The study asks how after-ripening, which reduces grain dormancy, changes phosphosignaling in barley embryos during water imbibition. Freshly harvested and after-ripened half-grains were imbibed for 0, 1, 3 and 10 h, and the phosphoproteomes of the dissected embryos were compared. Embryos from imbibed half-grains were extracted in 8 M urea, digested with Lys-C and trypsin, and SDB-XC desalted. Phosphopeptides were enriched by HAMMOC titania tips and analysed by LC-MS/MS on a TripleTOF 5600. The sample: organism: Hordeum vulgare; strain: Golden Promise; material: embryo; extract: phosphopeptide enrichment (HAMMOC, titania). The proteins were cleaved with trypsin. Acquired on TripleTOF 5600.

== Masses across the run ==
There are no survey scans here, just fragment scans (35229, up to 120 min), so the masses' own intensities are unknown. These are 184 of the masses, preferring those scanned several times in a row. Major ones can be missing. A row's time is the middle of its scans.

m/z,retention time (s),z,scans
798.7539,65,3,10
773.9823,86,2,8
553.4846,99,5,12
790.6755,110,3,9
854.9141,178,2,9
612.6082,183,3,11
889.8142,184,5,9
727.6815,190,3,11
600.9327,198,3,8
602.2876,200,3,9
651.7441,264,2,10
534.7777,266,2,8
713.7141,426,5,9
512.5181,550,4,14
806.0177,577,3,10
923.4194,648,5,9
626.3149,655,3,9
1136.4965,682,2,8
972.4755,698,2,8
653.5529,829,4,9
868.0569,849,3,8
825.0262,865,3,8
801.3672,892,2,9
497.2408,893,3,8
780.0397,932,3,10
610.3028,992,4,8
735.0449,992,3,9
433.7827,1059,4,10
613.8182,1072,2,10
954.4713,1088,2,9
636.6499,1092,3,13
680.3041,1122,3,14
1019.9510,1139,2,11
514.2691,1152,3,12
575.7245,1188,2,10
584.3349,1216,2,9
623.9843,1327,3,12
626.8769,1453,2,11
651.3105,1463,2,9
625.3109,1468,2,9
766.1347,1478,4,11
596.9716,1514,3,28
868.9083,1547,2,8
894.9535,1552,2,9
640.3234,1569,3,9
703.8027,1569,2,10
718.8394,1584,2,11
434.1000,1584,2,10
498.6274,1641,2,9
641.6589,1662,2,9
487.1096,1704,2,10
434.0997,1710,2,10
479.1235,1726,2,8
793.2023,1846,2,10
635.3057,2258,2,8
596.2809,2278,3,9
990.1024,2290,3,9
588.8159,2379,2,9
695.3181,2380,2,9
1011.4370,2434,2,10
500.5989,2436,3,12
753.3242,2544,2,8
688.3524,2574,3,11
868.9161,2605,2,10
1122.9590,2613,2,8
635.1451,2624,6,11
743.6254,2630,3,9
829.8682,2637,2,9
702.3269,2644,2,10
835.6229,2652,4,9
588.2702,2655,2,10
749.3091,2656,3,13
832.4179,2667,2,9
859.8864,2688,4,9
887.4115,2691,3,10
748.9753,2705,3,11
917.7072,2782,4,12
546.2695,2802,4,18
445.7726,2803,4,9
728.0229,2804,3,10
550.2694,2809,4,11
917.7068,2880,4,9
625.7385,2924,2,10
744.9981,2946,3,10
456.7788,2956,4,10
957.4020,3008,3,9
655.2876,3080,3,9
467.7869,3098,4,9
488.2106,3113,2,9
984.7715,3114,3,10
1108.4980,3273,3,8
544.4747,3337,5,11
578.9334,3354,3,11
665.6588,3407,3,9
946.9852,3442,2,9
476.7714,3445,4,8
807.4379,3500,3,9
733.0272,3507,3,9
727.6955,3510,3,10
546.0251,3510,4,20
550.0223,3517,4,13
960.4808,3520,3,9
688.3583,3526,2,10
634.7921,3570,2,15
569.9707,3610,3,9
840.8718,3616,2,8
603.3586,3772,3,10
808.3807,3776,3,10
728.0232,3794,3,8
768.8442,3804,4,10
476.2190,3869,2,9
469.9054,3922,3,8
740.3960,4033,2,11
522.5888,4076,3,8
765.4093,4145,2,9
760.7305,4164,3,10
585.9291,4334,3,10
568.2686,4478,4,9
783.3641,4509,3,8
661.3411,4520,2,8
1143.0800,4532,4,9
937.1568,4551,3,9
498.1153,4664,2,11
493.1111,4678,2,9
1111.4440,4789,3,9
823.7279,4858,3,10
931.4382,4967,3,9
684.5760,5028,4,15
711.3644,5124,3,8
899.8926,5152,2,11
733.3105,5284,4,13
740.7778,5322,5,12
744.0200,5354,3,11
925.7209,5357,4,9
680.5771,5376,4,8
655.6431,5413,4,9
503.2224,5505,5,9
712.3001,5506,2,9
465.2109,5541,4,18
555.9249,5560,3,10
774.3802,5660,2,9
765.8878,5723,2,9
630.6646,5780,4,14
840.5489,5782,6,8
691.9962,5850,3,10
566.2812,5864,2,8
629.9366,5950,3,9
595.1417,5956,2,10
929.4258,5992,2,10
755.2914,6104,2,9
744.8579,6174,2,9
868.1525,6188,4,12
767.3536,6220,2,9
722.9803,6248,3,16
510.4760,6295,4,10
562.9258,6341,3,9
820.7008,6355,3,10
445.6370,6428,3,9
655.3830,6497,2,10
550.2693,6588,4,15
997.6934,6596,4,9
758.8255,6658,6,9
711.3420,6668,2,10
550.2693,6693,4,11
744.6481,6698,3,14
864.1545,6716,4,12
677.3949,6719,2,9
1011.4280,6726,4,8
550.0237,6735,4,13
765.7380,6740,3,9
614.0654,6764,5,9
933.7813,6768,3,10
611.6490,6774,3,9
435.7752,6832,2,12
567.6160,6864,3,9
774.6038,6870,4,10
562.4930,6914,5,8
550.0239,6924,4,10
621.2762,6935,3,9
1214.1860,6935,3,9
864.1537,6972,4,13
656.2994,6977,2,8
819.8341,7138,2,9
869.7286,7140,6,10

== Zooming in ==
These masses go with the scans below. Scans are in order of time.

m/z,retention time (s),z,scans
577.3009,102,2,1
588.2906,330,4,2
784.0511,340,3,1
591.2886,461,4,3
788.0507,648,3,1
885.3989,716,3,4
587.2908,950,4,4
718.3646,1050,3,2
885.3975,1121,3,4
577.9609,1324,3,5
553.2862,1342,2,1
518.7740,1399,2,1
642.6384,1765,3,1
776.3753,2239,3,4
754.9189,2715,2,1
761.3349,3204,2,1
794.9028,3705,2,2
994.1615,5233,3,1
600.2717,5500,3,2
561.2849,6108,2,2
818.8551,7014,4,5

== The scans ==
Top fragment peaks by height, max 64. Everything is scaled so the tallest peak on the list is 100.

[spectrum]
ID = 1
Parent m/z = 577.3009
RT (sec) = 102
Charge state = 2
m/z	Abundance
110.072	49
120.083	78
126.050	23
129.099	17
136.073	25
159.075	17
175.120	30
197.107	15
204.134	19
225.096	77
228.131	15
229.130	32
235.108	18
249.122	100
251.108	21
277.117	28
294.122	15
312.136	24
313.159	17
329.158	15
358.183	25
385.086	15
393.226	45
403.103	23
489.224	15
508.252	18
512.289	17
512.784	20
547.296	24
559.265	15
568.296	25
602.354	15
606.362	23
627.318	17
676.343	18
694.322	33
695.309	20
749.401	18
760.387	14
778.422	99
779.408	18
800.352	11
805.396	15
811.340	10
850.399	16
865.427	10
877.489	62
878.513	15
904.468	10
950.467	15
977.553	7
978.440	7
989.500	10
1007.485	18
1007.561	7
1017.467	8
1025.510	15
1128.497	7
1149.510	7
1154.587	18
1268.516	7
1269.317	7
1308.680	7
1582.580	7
Fragment matches:
204.134: y2 +GK
606.362: y5 +RFV
778.422: y7 +GD
877.489: y8 +V
512.784: y9^2 +F
277.117: b2 +EF
950.467: b8
1007.485: b9 +G
358.183: b3-18
989.500: b9-18
249.122: a2
568.296: prec-18^2
329.158: internal GDR
120.083: imm F
Shortlist:
* EFVGDRFVGK	high

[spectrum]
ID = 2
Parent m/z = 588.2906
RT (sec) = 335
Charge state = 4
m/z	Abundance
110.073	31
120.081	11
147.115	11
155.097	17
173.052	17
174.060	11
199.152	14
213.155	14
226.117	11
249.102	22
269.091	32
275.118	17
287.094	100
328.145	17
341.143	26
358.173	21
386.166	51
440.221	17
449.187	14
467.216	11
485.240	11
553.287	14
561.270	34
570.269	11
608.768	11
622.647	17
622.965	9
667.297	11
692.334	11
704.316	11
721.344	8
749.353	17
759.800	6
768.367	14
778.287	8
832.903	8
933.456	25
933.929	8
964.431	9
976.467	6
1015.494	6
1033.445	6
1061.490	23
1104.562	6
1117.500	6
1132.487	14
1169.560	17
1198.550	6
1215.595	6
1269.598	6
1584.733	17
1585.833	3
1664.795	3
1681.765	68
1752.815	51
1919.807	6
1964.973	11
Fragment matches:
147.115: y1 +K
1015.494: y7
692.334: y10^2 +PRD
749.353: y11^2 +N
1584.733: y12 +S
1681.765: y13 +P
561.270: y13^3
1752.815: y14 +A
933.456: y15^2 +L
622.647: y15^3
1964.973: y16 +V
287.094: b3 +DGN
386.166: b4 +V
485.240: b5 +V
933.929: b17^2
622.965: b17^3
1269.598: y9-17
269.091: b3-18
467.216: b5-18
358.173: a4
110.073: imm H
120.081: imm F
Shortlist:
* DGNVVLAPSNPRDEHQHW(kyn)FK	moderate

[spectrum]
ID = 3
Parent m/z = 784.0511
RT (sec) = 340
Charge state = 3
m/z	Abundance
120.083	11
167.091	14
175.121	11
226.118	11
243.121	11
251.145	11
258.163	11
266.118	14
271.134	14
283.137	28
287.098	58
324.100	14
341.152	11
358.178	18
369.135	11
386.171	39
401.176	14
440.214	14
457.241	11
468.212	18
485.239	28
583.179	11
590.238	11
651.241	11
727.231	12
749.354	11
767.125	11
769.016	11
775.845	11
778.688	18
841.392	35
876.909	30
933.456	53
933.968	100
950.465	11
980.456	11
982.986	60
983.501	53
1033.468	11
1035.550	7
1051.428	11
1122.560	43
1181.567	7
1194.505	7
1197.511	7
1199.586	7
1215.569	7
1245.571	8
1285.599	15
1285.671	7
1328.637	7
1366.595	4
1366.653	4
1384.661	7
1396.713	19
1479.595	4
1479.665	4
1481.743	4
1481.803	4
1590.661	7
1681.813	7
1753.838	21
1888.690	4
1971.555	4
Fragment matches: none
Shortlist: unidentified

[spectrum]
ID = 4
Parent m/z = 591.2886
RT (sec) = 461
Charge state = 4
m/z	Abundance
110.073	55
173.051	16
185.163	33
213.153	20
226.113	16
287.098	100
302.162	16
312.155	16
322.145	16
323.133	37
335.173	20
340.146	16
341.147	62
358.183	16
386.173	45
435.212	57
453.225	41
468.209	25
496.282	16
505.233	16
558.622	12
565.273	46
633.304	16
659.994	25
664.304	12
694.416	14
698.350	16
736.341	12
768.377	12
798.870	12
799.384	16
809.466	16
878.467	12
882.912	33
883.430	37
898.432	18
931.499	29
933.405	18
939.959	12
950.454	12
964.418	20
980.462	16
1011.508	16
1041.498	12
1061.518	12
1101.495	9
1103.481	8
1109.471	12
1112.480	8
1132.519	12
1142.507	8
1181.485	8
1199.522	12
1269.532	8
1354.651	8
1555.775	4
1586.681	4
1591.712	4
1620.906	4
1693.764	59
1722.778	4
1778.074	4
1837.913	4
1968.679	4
Fragment matches:
633.304: y4
898.432: y6 +HQ
1142.507: y8 +DE
798.870: y12^2
1693.764: y13 +P
565.273: y13^3
882.912: y14^2 +A
287.098: b3 +DGN
386.173: b4 +V
505.233: y7-18^2
980.462: y16-17^2
468.209: b5-17
950.454: b10-17
110.073: imm H
Shortlist:
* DGNVVLAPSNPRDEHQHW(ox)FK	very low

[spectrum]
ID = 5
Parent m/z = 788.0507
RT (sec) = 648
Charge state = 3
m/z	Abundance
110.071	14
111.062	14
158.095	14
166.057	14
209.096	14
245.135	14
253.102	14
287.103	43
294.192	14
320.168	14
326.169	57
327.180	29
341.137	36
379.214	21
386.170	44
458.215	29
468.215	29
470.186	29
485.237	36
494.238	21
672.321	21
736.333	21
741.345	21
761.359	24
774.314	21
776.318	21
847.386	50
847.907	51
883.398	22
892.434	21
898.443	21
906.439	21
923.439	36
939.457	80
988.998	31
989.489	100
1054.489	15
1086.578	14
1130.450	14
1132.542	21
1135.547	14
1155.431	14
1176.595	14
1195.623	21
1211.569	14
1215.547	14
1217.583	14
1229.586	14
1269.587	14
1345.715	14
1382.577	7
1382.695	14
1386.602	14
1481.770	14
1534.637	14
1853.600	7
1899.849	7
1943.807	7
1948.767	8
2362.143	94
Fragment matches:
761.359: y5
898.443: y6 +H
847.386: y13^2
939.457: y15^2 +LA
988.998: y16^2 +V
287.103: b3 +DGN
386.170: b4 +V
485.237: b5 +V
468.215: b5-17
2362.143: prec
110.071: imm H
Shortlist:
* DGNVVLAPSNPRDEHQHW(ox)FK	very low

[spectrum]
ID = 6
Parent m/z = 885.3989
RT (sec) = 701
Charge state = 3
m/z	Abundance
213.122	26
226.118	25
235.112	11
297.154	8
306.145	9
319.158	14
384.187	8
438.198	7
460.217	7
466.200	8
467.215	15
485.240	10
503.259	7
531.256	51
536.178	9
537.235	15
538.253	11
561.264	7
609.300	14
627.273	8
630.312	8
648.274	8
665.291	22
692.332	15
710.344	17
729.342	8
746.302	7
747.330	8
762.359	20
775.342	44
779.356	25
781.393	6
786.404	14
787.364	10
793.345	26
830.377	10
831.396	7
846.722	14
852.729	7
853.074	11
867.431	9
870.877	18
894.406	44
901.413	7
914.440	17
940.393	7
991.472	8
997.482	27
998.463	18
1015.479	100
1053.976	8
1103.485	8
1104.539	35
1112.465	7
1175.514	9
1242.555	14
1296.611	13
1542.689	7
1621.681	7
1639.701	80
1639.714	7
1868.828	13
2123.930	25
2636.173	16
Fragment matches:
319.158: y3 +DGK
466.200: y4 +M(ox)
537.235: y5 +A
665.291: y6 +Q
793.345: y7 +Q
894.406: y8 +T
1104.539: y10 +PL
1639.701: y15
870.877: y16^2 +T
1868.828: y18 +GA
2123.930: y21 +PGT
235.112: b2 +YA
306.145: b3 +A
531.256: b5 +PQ
914.440: b10
1015.479: b11 +T
1296.611: b14 +PPS
648.274: y6-17
775.342: y7-18
627.273: y11-18^2
1621.681: y15-18
1053.976: y21-17^2
997.482: b11-18
998.463: b11-17
503.259: a5
852.729: prec-98^3
226.118: internal PQ
297.154: internal APQ
384.187: internal QPGT
536.178: internal PPSSS(ph)
Shortlist:
* YAAPQPGTGATPPSSS(ph)PLTQQAM(ox)DGK	high
* YAAPQPGTGATPPSS(ph)SPLTQQAM(ox)DGK	very low
* YAAPQPGTGATPPS(ph)SSPLTQQAM(ox)DGK	very low
The peaks do not settle the modification site.

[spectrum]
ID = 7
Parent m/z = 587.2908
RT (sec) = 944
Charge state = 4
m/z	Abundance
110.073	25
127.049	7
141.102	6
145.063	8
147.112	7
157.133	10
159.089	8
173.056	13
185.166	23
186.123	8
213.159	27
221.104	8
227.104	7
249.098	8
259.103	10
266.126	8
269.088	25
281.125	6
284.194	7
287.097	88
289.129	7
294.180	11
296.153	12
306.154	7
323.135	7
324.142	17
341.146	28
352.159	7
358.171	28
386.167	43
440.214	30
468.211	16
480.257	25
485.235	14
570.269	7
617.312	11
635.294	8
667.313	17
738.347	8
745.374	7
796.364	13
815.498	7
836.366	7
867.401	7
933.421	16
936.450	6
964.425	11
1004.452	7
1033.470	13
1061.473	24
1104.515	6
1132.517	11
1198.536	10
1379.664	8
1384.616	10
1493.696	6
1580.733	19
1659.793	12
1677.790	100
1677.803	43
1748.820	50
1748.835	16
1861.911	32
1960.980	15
Fragment matches:
147.112: y1 +K
294.180: y2 +F
480.257: y3 +W
617.312: y4 +H
745.374: y5 +Q
1379.664: y10
1493.696: y11 +N
1580.733: y12 +S
1677.790: y13 +P
1748.820: y14 +A
1861.911: y15 +L
1960.980: y16 +V
173.056: b2 +DG
287.097: b3 +N
386.167: b4 +V
485.235: b5 +V
738.347: y11-18^2
1659.793: y13-18
269.088: b3-18
468.211: b5-17
145.063: a2
259.103: a3
358.171: a4
185.166: internal VL-28
213.159: internal VL
266.126: internal HQ
284.194: internal VLA
296.153: internal HW-28
324.142: internal HW
667.313: internal PSNPRD
110.073: imm H
159.089: imm W
Shortlist:
* DGNVVLAPSNPRDEHQHWFK	very high

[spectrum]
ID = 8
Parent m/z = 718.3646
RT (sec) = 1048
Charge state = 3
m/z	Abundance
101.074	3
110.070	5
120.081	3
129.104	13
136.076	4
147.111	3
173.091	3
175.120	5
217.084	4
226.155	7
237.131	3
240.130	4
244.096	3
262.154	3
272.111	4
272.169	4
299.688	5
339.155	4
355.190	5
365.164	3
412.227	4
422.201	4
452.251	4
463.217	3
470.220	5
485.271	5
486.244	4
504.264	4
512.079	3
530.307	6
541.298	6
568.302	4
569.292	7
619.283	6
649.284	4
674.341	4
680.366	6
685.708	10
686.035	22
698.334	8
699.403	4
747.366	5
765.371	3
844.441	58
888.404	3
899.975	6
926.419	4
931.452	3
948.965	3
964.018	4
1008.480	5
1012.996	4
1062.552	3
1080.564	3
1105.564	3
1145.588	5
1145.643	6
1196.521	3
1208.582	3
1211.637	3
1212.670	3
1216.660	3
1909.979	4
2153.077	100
Fragment matches:
147.111: y1 +K
504.264: y4 +EVE
619.283: y5 +D
844.441: y7 +PK
1145.588: y10 +STL
1216.660: y11 +A
948.965: y17^2
1012.996: y18^2 +Q
485.271: b4
699.403: b6 +TI
1008.480: b9 +T(ph)GA
899.975: y17-98^2
964.018: y18-98^2
240.130: b2-17
568.302: b5-18
569.292: b5-17
685.708: prec-98^3
2153.077: prec
698.334: internal PKDEVE
Shortlist:
* KQDITIT(ph)GASTLPKDEVEK	high

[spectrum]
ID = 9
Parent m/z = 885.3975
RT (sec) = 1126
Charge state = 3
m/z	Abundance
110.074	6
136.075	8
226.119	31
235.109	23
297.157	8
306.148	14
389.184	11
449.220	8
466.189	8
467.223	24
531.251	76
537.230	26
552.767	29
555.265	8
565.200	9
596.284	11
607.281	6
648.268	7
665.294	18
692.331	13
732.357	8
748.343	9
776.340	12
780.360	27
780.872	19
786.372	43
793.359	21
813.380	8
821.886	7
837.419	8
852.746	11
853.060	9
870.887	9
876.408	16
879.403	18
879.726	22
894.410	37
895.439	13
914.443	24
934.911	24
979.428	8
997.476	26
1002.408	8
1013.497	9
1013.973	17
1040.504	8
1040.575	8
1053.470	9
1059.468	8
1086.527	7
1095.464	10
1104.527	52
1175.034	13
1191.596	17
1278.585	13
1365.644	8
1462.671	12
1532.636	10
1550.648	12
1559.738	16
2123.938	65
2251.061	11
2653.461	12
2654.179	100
Same precursor as scan 6, but 7 min later. A modification may sit on another residue here, which would move the fragments between the two sites. The peaks in common include scan 6's y4, y5, y6, y7, y8, y10, y16^2 and y21.
Fragment matches:
466.189: y4
537.230: y5 +A
665.294: y6 +Q
793.359: y7 +Q
894.410: y8 +T
1104.527: y10 +PL
552.767: y10^2
596.284: y11^2 +S
1278.585: y12 +S
1365.644: y13 +S
1462.671: y14 +P
1559.738: y15 +P
780.360: y15^2
870.887: y16^2 +T(ph)
934.911: y18^2 +GA
2123.938: y21 +PGT
1175.034: y23^2 +PQ
235.109: b2 +YA
306.148: b3 +A
531.251: b5 +PQ
786.372: b8 +PGT
914.443: b10 +GA
1095.464: b11 +T(ph)
1550.648: b16
648.268: y6-17
1086.527: y10-18
821.886: y16-98^2
1013.497: y21-98^2
1053.470: y21-18^2
2251.061: y23-98
997.476: b11-98
1191.596: b13-98
1532.636: b16-18
852.746: prec-98^3
879.403: prec-18^3
879.726: prec-17^3
2654.179: prec
226.119: internal PQ
297.157: internal APQ
565.200: internal PGTGAT(ph)
136.075: imm Y
Shortlist:
* YAAPQPGTGAT(ph)PPSSSPLTQQAM(ox)DGK	very high

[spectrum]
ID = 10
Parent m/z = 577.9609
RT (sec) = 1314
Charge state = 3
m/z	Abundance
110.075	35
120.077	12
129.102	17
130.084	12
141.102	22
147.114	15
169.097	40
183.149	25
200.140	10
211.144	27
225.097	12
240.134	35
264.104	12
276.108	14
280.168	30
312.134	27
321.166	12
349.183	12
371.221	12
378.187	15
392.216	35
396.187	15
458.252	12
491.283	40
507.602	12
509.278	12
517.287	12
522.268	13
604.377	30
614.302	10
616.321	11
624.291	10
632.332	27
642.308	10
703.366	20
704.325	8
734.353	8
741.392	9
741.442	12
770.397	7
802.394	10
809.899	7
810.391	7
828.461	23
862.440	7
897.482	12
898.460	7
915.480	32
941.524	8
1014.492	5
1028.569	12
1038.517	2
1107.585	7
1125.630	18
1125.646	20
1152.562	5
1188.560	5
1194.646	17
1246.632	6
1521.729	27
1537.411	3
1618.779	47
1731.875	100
Fragment matches:
147.114: y1 +K
392.216: y4 +SSA
491.283: y5 +V
604.377: y6 +L
371.221: y7^2 +H
828.461: y8 +S
915.480: y9 +S
458.252: y9^2
1028.569: y10 +L
1125.630: y11 +P
1521.729: y15
1618.779: y16 +P
809.899: y16^2
211.144: b2 +LP
129.102: y1-18
130.084: y1-17
200.140: y2-18
897.482: y9-18
898.460: y9-17
1194.646: y12-98
509.278: b6-98
183.149: a2
1731.875: prec
240.134: internal PAA
312.134: internal SSH
522.268: internal PLSSH
Shortlist:
* LPAASS(ph)PLSSHLVSSAK	low
* LPAAS(ph)SPLSSHLVSSAK	very low
* LPAAS(ph)SPISSHIVSSAK	very low

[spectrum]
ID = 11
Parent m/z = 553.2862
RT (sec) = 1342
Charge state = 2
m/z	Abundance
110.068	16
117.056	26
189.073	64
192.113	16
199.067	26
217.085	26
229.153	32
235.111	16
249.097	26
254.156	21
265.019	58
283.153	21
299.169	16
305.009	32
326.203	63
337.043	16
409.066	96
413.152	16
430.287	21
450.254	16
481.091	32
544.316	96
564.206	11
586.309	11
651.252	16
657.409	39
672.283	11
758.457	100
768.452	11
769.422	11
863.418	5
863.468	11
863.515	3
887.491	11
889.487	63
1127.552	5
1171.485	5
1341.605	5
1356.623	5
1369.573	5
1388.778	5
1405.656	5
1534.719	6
Fragment matches:
430.287: y4
544.316: y5 +N
657.409: y6 +I
758.457: y7 +T
889.487: y8 +M
217.085: b2 +DT
Shortlist:
* DTMTINALAR	high

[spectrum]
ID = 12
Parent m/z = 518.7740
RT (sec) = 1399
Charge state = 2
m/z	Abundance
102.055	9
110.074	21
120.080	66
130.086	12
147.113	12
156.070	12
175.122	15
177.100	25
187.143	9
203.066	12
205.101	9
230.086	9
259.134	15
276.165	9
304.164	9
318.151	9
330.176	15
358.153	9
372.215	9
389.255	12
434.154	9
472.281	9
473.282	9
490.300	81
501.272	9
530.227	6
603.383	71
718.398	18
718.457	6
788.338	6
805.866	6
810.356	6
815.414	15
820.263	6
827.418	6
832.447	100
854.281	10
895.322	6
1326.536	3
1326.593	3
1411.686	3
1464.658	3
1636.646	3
Fragment matches:
175.122: y1 +R
276.165: y2 +T
389.255: y3 +L
490.300: y4 +T
603.383: y5 +I
718.398: y6 +D
832.447: y7 +N
205.101: b2 +GF
472.281: y4-18
815.414: y7-17
530.227: b5-17
177.100: a2
120.080: imm F
Shortlist:
* GFNDITLTR	very high

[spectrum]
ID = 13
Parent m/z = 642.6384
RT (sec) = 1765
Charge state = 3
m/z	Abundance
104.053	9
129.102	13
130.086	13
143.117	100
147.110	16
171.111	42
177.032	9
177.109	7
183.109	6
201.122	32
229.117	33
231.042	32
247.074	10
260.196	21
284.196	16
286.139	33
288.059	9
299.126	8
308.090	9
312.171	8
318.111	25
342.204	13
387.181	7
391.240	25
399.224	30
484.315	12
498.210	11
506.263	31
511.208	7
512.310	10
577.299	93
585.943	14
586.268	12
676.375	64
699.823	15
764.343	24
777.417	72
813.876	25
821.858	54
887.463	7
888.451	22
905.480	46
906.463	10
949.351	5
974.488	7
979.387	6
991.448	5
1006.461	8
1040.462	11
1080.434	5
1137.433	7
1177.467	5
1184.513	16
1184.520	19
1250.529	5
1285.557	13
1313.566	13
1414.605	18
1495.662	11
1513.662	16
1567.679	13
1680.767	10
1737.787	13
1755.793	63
Fragment matches:
147.110: y1 +K
260.196: y2 +I
391.240: y3 +M
506.263: y4 +D
577.299: y5 +A
676.375: y6 +V
777.417: y7 +T
905.480: y8 +Q
1313.566: y9 +C(gsh)
1414.605: y10 +T
764.343: y11^2 +L
821.858: y12^2 +D
1755.793: y13 +L
171.111: b2 +GL
284.196: b3 +L
399.224: b4 +D
512.310: b5 +L
1250.529: b9
129.102: y1-18
130.086: y1-17
887.463: y8-18
888.451: y8-17
1737.787: y13-18
143.117: a2
484.315: a5
201.122: internal TV
229.117: internal LD
247.074: internal DM
286.139: internal VAD
318.111: internal ADM
342.204: internal LLD
104.053: imm M
Shortlist:
* GLLDLTC(gsh)QTVADMIK	high

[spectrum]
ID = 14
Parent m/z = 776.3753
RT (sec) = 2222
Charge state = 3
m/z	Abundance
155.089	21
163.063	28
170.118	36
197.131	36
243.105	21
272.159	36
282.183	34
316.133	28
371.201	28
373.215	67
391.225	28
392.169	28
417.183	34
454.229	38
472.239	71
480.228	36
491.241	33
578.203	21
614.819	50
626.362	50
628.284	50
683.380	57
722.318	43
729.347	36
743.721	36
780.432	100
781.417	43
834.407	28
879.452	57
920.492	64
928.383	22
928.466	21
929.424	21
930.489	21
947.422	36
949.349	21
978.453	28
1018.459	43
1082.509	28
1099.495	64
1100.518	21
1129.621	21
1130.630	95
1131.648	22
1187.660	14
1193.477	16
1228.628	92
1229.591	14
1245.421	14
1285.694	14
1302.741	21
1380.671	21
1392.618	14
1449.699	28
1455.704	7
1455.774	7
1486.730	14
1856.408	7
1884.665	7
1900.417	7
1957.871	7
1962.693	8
Fragment matches:
373.215: y3 +TPR
626.362: y6 +PGV
683.380: y7 +G
780.432: y8 +P
947.422: y9 +S(ph)
1018.459: y10 +A
1228.628: y12 +PL
614.819: y12^2
472.239: b4
1099.495: b10
1380.671: b13 +PLA
929.424: y9-18
920.492: y10-98
1130.630: y12-98
1302.741: y14-98
879.452: y18-98^2
454.229: b4-18
1449.699: b14-98
743.721: prec-98^3
316.133: internal PM(ox)A
Shortlist:
* EIQTPNPM(ox)ATPLAS(ph)PGPGVTPR	high

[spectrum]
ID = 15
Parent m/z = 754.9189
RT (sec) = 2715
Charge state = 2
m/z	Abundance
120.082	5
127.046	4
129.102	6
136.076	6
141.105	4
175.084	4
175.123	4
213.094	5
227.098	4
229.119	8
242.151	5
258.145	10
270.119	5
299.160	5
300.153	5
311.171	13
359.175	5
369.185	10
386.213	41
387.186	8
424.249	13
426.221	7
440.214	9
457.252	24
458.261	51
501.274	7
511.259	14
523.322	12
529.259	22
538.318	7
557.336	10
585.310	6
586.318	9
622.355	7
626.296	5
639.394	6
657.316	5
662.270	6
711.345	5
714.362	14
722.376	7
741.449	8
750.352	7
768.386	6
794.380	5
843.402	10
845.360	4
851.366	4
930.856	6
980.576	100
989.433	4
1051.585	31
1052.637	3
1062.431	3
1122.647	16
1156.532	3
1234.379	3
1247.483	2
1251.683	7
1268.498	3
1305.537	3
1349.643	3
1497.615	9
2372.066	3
Fragment matches:
458.261: y4
741.449: y7 +ALV
980.576: y10 +PAA
1122.647: y12 +AA
1251.683: y13 +E
258.145: b3 +SAV
387.186: b4 +E
529.259: b6 +AA
768.386: b9 +PAA
1051.585: b12 +ALV
129.102: y1-18
440.214: b5-18
229.119: internal VE
300.153: internal AVE
311.171: internal AAPA
523.322: internal PAAALV
Shortlist:
* SAVEAAPAAALVPDVK	high

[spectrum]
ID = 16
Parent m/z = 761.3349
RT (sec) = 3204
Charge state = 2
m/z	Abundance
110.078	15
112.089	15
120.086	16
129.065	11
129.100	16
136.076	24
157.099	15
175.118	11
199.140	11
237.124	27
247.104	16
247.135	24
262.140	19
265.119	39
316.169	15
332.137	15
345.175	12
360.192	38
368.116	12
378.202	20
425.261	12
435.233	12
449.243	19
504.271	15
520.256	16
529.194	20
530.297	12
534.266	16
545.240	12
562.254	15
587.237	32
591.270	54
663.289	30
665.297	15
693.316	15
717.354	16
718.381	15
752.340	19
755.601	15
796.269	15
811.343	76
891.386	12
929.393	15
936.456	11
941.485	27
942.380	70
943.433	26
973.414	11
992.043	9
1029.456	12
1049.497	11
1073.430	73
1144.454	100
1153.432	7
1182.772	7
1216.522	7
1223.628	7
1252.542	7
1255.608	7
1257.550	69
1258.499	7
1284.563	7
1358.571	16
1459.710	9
Fragment matches:
262.140: y2 +DK
591.270: y5 +AEE
811.343: y7 +GY
942.380: y8 +M
1073.430: y9 +M
1144.454: y10 +A
1257.550: y11 +I
1358.571: y12 +T
265.119: b2 +YT
378.202: b3 +I
449.243: b4 +A
247.104: b2-18
360.192: b3-18
693.316: b6-18
237.124: a2
752.340: prec-18^2
316.169: internal IAM
136.076: imm Y
Shortlist:
* YTIAMMGYAEEDK	very high

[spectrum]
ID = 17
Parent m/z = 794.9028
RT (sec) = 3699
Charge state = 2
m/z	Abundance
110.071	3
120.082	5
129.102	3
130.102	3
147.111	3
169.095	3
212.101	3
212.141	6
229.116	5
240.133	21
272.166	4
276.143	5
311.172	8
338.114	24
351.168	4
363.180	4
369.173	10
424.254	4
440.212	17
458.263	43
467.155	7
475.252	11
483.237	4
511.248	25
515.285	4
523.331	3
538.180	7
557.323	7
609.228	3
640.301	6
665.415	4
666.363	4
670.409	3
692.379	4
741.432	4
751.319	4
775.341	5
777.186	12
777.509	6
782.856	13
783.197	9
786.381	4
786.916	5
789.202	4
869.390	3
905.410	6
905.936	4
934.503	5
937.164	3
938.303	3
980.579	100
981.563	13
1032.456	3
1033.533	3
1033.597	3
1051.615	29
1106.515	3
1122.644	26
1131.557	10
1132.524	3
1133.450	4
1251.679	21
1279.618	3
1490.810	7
Compared with scan 15, the neutral mass is about 79.97 Da heavier. Shared peaks include that scan's y4, y10, y12 and y13. Moved by the same mass: that scan's b3 to 338.114, b4 to 467.155, b6 to 609.228, b12 to 1131.557.
Fragment matches:
147.111: y1 +K
458.263: y4 +PDV
557.323: y5 +V
670.409: y6 +L
980.579: y10
1051.615: y11 +A
1122.644: y12 +A
1251.679: y13 +E
338.114: b3 +S(ph)AV
467.155: b4 +E
609.228: b6 +AA
1032.456: b11
1131.557: b12 +V
129.102: y1-18
1033.597: y11-18
240.133: b3-98
369.173: b4-98
440.212: b5-98
511.248: b6-98
934.503: b11-98
786.381: prec-17^2
169.095: internal AP
311.172: internal AAPA
424.254: internal PAAAL
Shortlist:
* S(ph)AVEAAPAAALVPDVK	very high

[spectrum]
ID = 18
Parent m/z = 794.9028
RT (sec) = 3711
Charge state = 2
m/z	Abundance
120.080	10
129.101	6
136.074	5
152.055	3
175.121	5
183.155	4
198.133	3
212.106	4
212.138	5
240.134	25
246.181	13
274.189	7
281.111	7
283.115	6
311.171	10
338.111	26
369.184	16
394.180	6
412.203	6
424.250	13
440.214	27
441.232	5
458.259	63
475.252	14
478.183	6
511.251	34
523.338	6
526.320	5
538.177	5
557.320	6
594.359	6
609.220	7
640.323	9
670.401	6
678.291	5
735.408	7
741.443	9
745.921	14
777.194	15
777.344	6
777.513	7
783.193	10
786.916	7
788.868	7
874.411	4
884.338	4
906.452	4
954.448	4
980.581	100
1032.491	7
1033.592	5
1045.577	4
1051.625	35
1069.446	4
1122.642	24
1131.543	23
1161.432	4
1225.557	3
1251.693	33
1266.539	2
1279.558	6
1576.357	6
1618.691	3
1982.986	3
The same precursor as scan 17 and at about the same time. Recurring here: scan 17's b12, y4, y5, y6, y10, y11, y12 and y13.
Fragment matches:
246.181: y2 +VK
458.259: y4 +PD
557.320: y5 +V
670.401: y6 +L
741.443: y7 +A
980.581: y10 +PAA
1051.625: y11 +A
526.320: y11^2
1122.642: y12 +A
1251.693: y13 +E
338.111: b3 +S(ph)AV
609.220: b6 +EAA
1032.491: b11
1131.543: b12 +V
129.101: y1-18
441.232: y4-17
1033.592: y11-18
240.134: b3-98
369.184: b4-98
440.214: b5-98
511.251: b6-98
745.921: prec-98^2
311.171: internal AAPA
Shortlist:
* S(ph)AVEAAPAAALVPDVK	very high

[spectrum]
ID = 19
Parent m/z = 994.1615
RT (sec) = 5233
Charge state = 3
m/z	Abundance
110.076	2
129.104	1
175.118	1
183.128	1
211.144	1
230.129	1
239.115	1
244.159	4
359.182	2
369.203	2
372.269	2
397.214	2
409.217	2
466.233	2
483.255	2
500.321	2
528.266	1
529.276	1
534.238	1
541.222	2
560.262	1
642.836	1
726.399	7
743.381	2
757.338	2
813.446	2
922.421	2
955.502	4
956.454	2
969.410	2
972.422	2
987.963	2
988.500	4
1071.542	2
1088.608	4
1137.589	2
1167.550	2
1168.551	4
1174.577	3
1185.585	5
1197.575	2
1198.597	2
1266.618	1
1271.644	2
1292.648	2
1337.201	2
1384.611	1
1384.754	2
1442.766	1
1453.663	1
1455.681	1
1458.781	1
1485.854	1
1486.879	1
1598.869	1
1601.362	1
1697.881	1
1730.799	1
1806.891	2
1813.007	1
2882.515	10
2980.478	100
Fragment matches:
500.321: y4
813.446: y7 +SPE
534.238: y9^2 +SS(ph)
1806.891: y16
1137.589: y20^2
1292.648: y22^2 +YF
211.144: b2 +LP
397.214: b4 +AD
560.262: b5 +Y
1174.577: b10
1271.644: b11 +P
743.381: b13^2 +IT
1598.869: b14 +I
129.104: y1-18
1185.585: y11-98
642.836: y12-98^2
1167.550: b21-18^2
988.500: prec-17^3
2980.478: prec
Shortlist:
* LPADYFPDRVPITIVDTSS(ph)SPEQKPK	low
* LPADYFPDRVPITIVDTS(ph)SSPEQKPK	very low
* LPADYFPDRVPITIVDT(ph)SSSPEQKPK	very low
* LPADYFPDRVPITIVDTSSS(ph)PEQKPK	very low
The peaks do not settle the modification site.

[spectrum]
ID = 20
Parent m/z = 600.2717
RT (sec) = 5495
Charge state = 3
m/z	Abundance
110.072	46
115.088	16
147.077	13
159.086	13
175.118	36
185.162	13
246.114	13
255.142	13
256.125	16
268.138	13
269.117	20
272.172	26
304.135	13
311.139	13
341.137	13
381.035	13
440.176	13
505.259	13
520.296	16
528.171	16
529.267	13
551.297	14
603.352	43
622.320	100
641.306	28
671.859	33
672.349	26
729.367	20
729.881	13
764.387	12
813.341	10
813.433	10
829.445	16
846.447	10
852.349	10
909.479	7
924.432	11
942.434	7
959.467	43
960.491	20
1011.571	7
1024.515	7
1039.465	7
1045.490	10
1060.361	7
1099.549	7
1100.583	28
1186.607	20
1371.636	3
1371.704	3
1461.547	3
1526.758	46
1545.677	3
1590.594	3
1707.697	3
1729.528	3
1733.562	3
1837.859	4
Fragment matches:
175.118: y1 +R
603.352: y5
959.467: y9
1186.607: y11 +AR
622.320: y12^2 +G
671.859: y13^2 +V
729.367: y14^2 +D
942.434: y9-17
1526.758: y15-18
764.387: y15-17^2
Shortlist:
* S(ph)SSDVGARPSGDSLVER	low
* SS(ph)SDVGARPSGDSLVER	very low
* SSS(ph)DVGARPSGDSLVER	very low
The peaks do not settle the modification site.

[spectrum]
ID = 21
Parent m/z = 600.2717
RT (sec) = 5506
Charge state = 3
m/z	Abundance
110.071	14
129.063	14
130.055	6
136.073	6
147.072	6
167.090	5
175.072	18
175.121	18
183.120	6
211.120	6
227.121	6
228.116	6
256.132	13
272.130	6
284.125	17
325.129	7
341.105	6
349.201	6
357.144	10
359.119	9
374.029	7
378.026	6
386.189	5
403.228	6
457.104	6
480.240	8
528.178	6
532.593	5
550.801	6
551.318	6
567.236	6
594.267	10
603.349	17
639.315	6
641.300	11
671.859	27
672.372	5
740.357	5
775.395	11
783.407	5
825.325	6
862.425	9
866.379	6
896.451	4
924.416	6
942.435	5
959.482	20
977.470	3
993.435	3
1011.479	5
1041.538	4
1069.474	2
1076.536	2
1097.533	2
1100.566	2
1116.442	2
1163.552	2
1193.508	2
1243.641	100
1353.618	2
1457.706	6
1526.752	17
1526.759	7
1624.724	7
Fragment matches:
175.121: y1 +R
403.228: y3 +VE
603.349: y5 +SL
775.395: y7 +GD
862.425: y8 +S
959.482: y9 +P
480.240: y9^2
1243.641: y12 +GAR
671.859: y13^2 +V
1624.724: y15 +S(ph)D
175.072: b2 +SS
457.104: b4 +S(ph)D
942.435: y9-17
1526.759: y15-98
359.119: b4-98
594.267: prec-18^3
357.144: internal PSGD
Shortlist:
* SSS(ph)DVGARPSGDSLVER	high

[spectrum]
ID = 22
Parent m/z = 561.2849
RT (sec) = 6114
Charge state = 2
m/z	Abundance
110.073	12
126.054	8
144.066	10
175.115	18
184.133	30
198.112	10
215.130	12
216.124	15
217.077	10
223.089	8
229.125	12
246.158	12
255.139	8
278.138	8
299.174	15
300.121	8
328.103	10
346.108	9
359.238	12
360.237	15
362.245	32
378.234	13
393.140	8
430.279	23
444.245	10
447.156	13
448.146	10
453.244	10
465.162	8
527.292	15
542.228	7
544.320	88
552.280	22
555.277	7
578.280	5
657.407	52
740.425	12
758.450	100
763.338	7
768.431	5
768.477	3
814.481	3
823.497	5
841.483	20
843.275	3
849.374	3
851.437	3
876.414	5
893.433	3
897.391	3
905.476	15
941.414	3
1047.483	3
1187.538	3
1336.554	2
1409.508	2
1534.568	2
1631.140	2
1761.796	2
Relative to scan 11, the neutral mass is about 16.00 Da heavier. The peaks in common include that scan's y4, y5, y6 and y7. Moved by the same mass: scan 11's y8 to 905.476.
Fragment matches:
175.115: y1 +R
246.158: y2 +A
359.238: y3 +L
430.279: y4 +A
544.320: y5 +N
657.407: y6 +I
758.450: y7 +T
905.476: y8 +M(ox)
453.244: y8^2
465.162: b4
763.338: b7 +INA
876.414: b8 +L
527.292: y5-17
841.483: y8-64
444.245: y8-18^2
300.121: b3-64
346.108: b3-18
447.156: b4-18
552.280: prec-18^2
Shortlist:
* DTM(ox)TINALAR	very high

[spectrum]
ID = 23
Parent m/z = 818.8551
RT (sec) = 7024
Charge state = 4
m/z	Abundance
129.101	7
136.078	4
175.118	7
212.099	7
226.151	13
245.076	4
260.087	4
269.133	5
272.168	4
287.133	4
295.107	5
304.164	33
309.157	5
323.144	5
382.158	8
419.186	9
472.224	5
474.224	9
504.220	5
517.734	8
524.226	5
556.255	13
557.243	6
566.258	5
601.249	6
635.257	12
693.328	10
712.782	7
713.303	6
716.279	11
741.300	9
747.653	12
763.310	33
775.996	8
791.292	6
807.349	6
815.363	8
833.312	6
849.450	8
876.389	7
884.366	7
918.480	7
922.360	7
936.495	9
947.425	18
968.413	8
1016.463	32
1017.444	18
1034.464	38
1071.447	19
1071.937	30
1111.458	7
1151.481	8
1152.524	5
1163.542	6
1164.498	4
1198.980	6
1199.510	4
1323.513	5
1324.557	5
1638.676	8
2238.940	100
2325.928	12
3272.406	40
Fragment matches:
175.118: y1 +R
304.164: y2 +E
419.186: y3 +D
556.255: y4 +H
807.349: y6 +NH
922.360: y7 +D
1151.481: y9 +TQ
1323.513: y11 +GD
712.782: y12^2 +T
1638.676: y14 +DV
884.366: y15^2 +E
1071.447: y18^2 +PNY
2238.940: y19 +P
2325.928: y20 +S
775.996: y20^3
1198.980: y21^2 +A
226.151: b2 +KP
635.257: b5 +S(ph)NQ
763.310: b6 +Q
382.158: b6^2
876.389: b7 +I
947.425: b8 +A
474.224: b8^2
1034.464: b9 +S
517.734: b9^2
566.258: b10^2 +P
287.133: y2-17
1111.458: y19-17^2
849.450: b8-98
936.495: b9-98
1016.463: b9-18
1017.444: b9-17
245.076: internal ED
136.078: imm Y
Shortlist:
* KPS(ph)NQQIASPPNYEDVTGDTQDNHHDER	very high

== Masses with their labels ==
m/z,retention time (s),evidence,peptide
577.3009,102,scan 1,EFVGDRFVGK
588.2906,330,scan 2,DGNVVLAPSNPRDEHQHW(kyn)FK (uncertain)
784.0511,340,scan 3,unassigned
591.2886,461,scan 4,DGNVVLAPSNPRDEHQHW(ox)FK (only a guess)
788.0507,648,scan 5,DGNVVLAPSNPRDEHQHW(ox)FK (only a guess)
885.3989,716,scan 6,YAAPQPGTGATPPSSS(ph)PLTQQAM(ox)DGK (site uncertain)
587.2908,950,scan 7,DGNVVLAPSNPRDEHQHWFK
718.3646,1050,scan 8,KQDITIT(ph)GASTLPKDEVEK
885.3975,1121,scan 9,YAAPQPGTGAT(ph)PPSSSPLTQQAM(ox)DGK
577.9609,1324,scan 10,LPAASS(ph)PLSSHLVSSAK (site uncertain)
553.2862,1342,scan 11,DTMTINALAR
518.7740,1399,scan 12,GFNDITLTR
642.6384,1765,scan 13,GLLDLTC(gsh)QTVADMIK
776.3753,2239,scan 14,EIQTPNPM(ox)ATPLAS(ph)PGPGVTPR
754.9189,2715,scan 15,SAVEAAPAAALVPDVK
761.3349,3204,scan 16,YTIAMMGYAEEDK
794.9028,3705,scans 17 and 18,S(ph)AVEAAPAAALVPDVK
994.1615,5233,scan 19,LPADYFPDRVPITIVDTSS(ph)SPEQKPK (site uncertain)
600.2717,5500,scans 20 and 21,SSS(ph)DVGARPSGDSLVER
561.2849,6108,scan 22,DTM(ox)TINALAR
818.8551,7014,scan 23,KPS(ph)NQQIASPPNYEDVTGDTQDNHHDER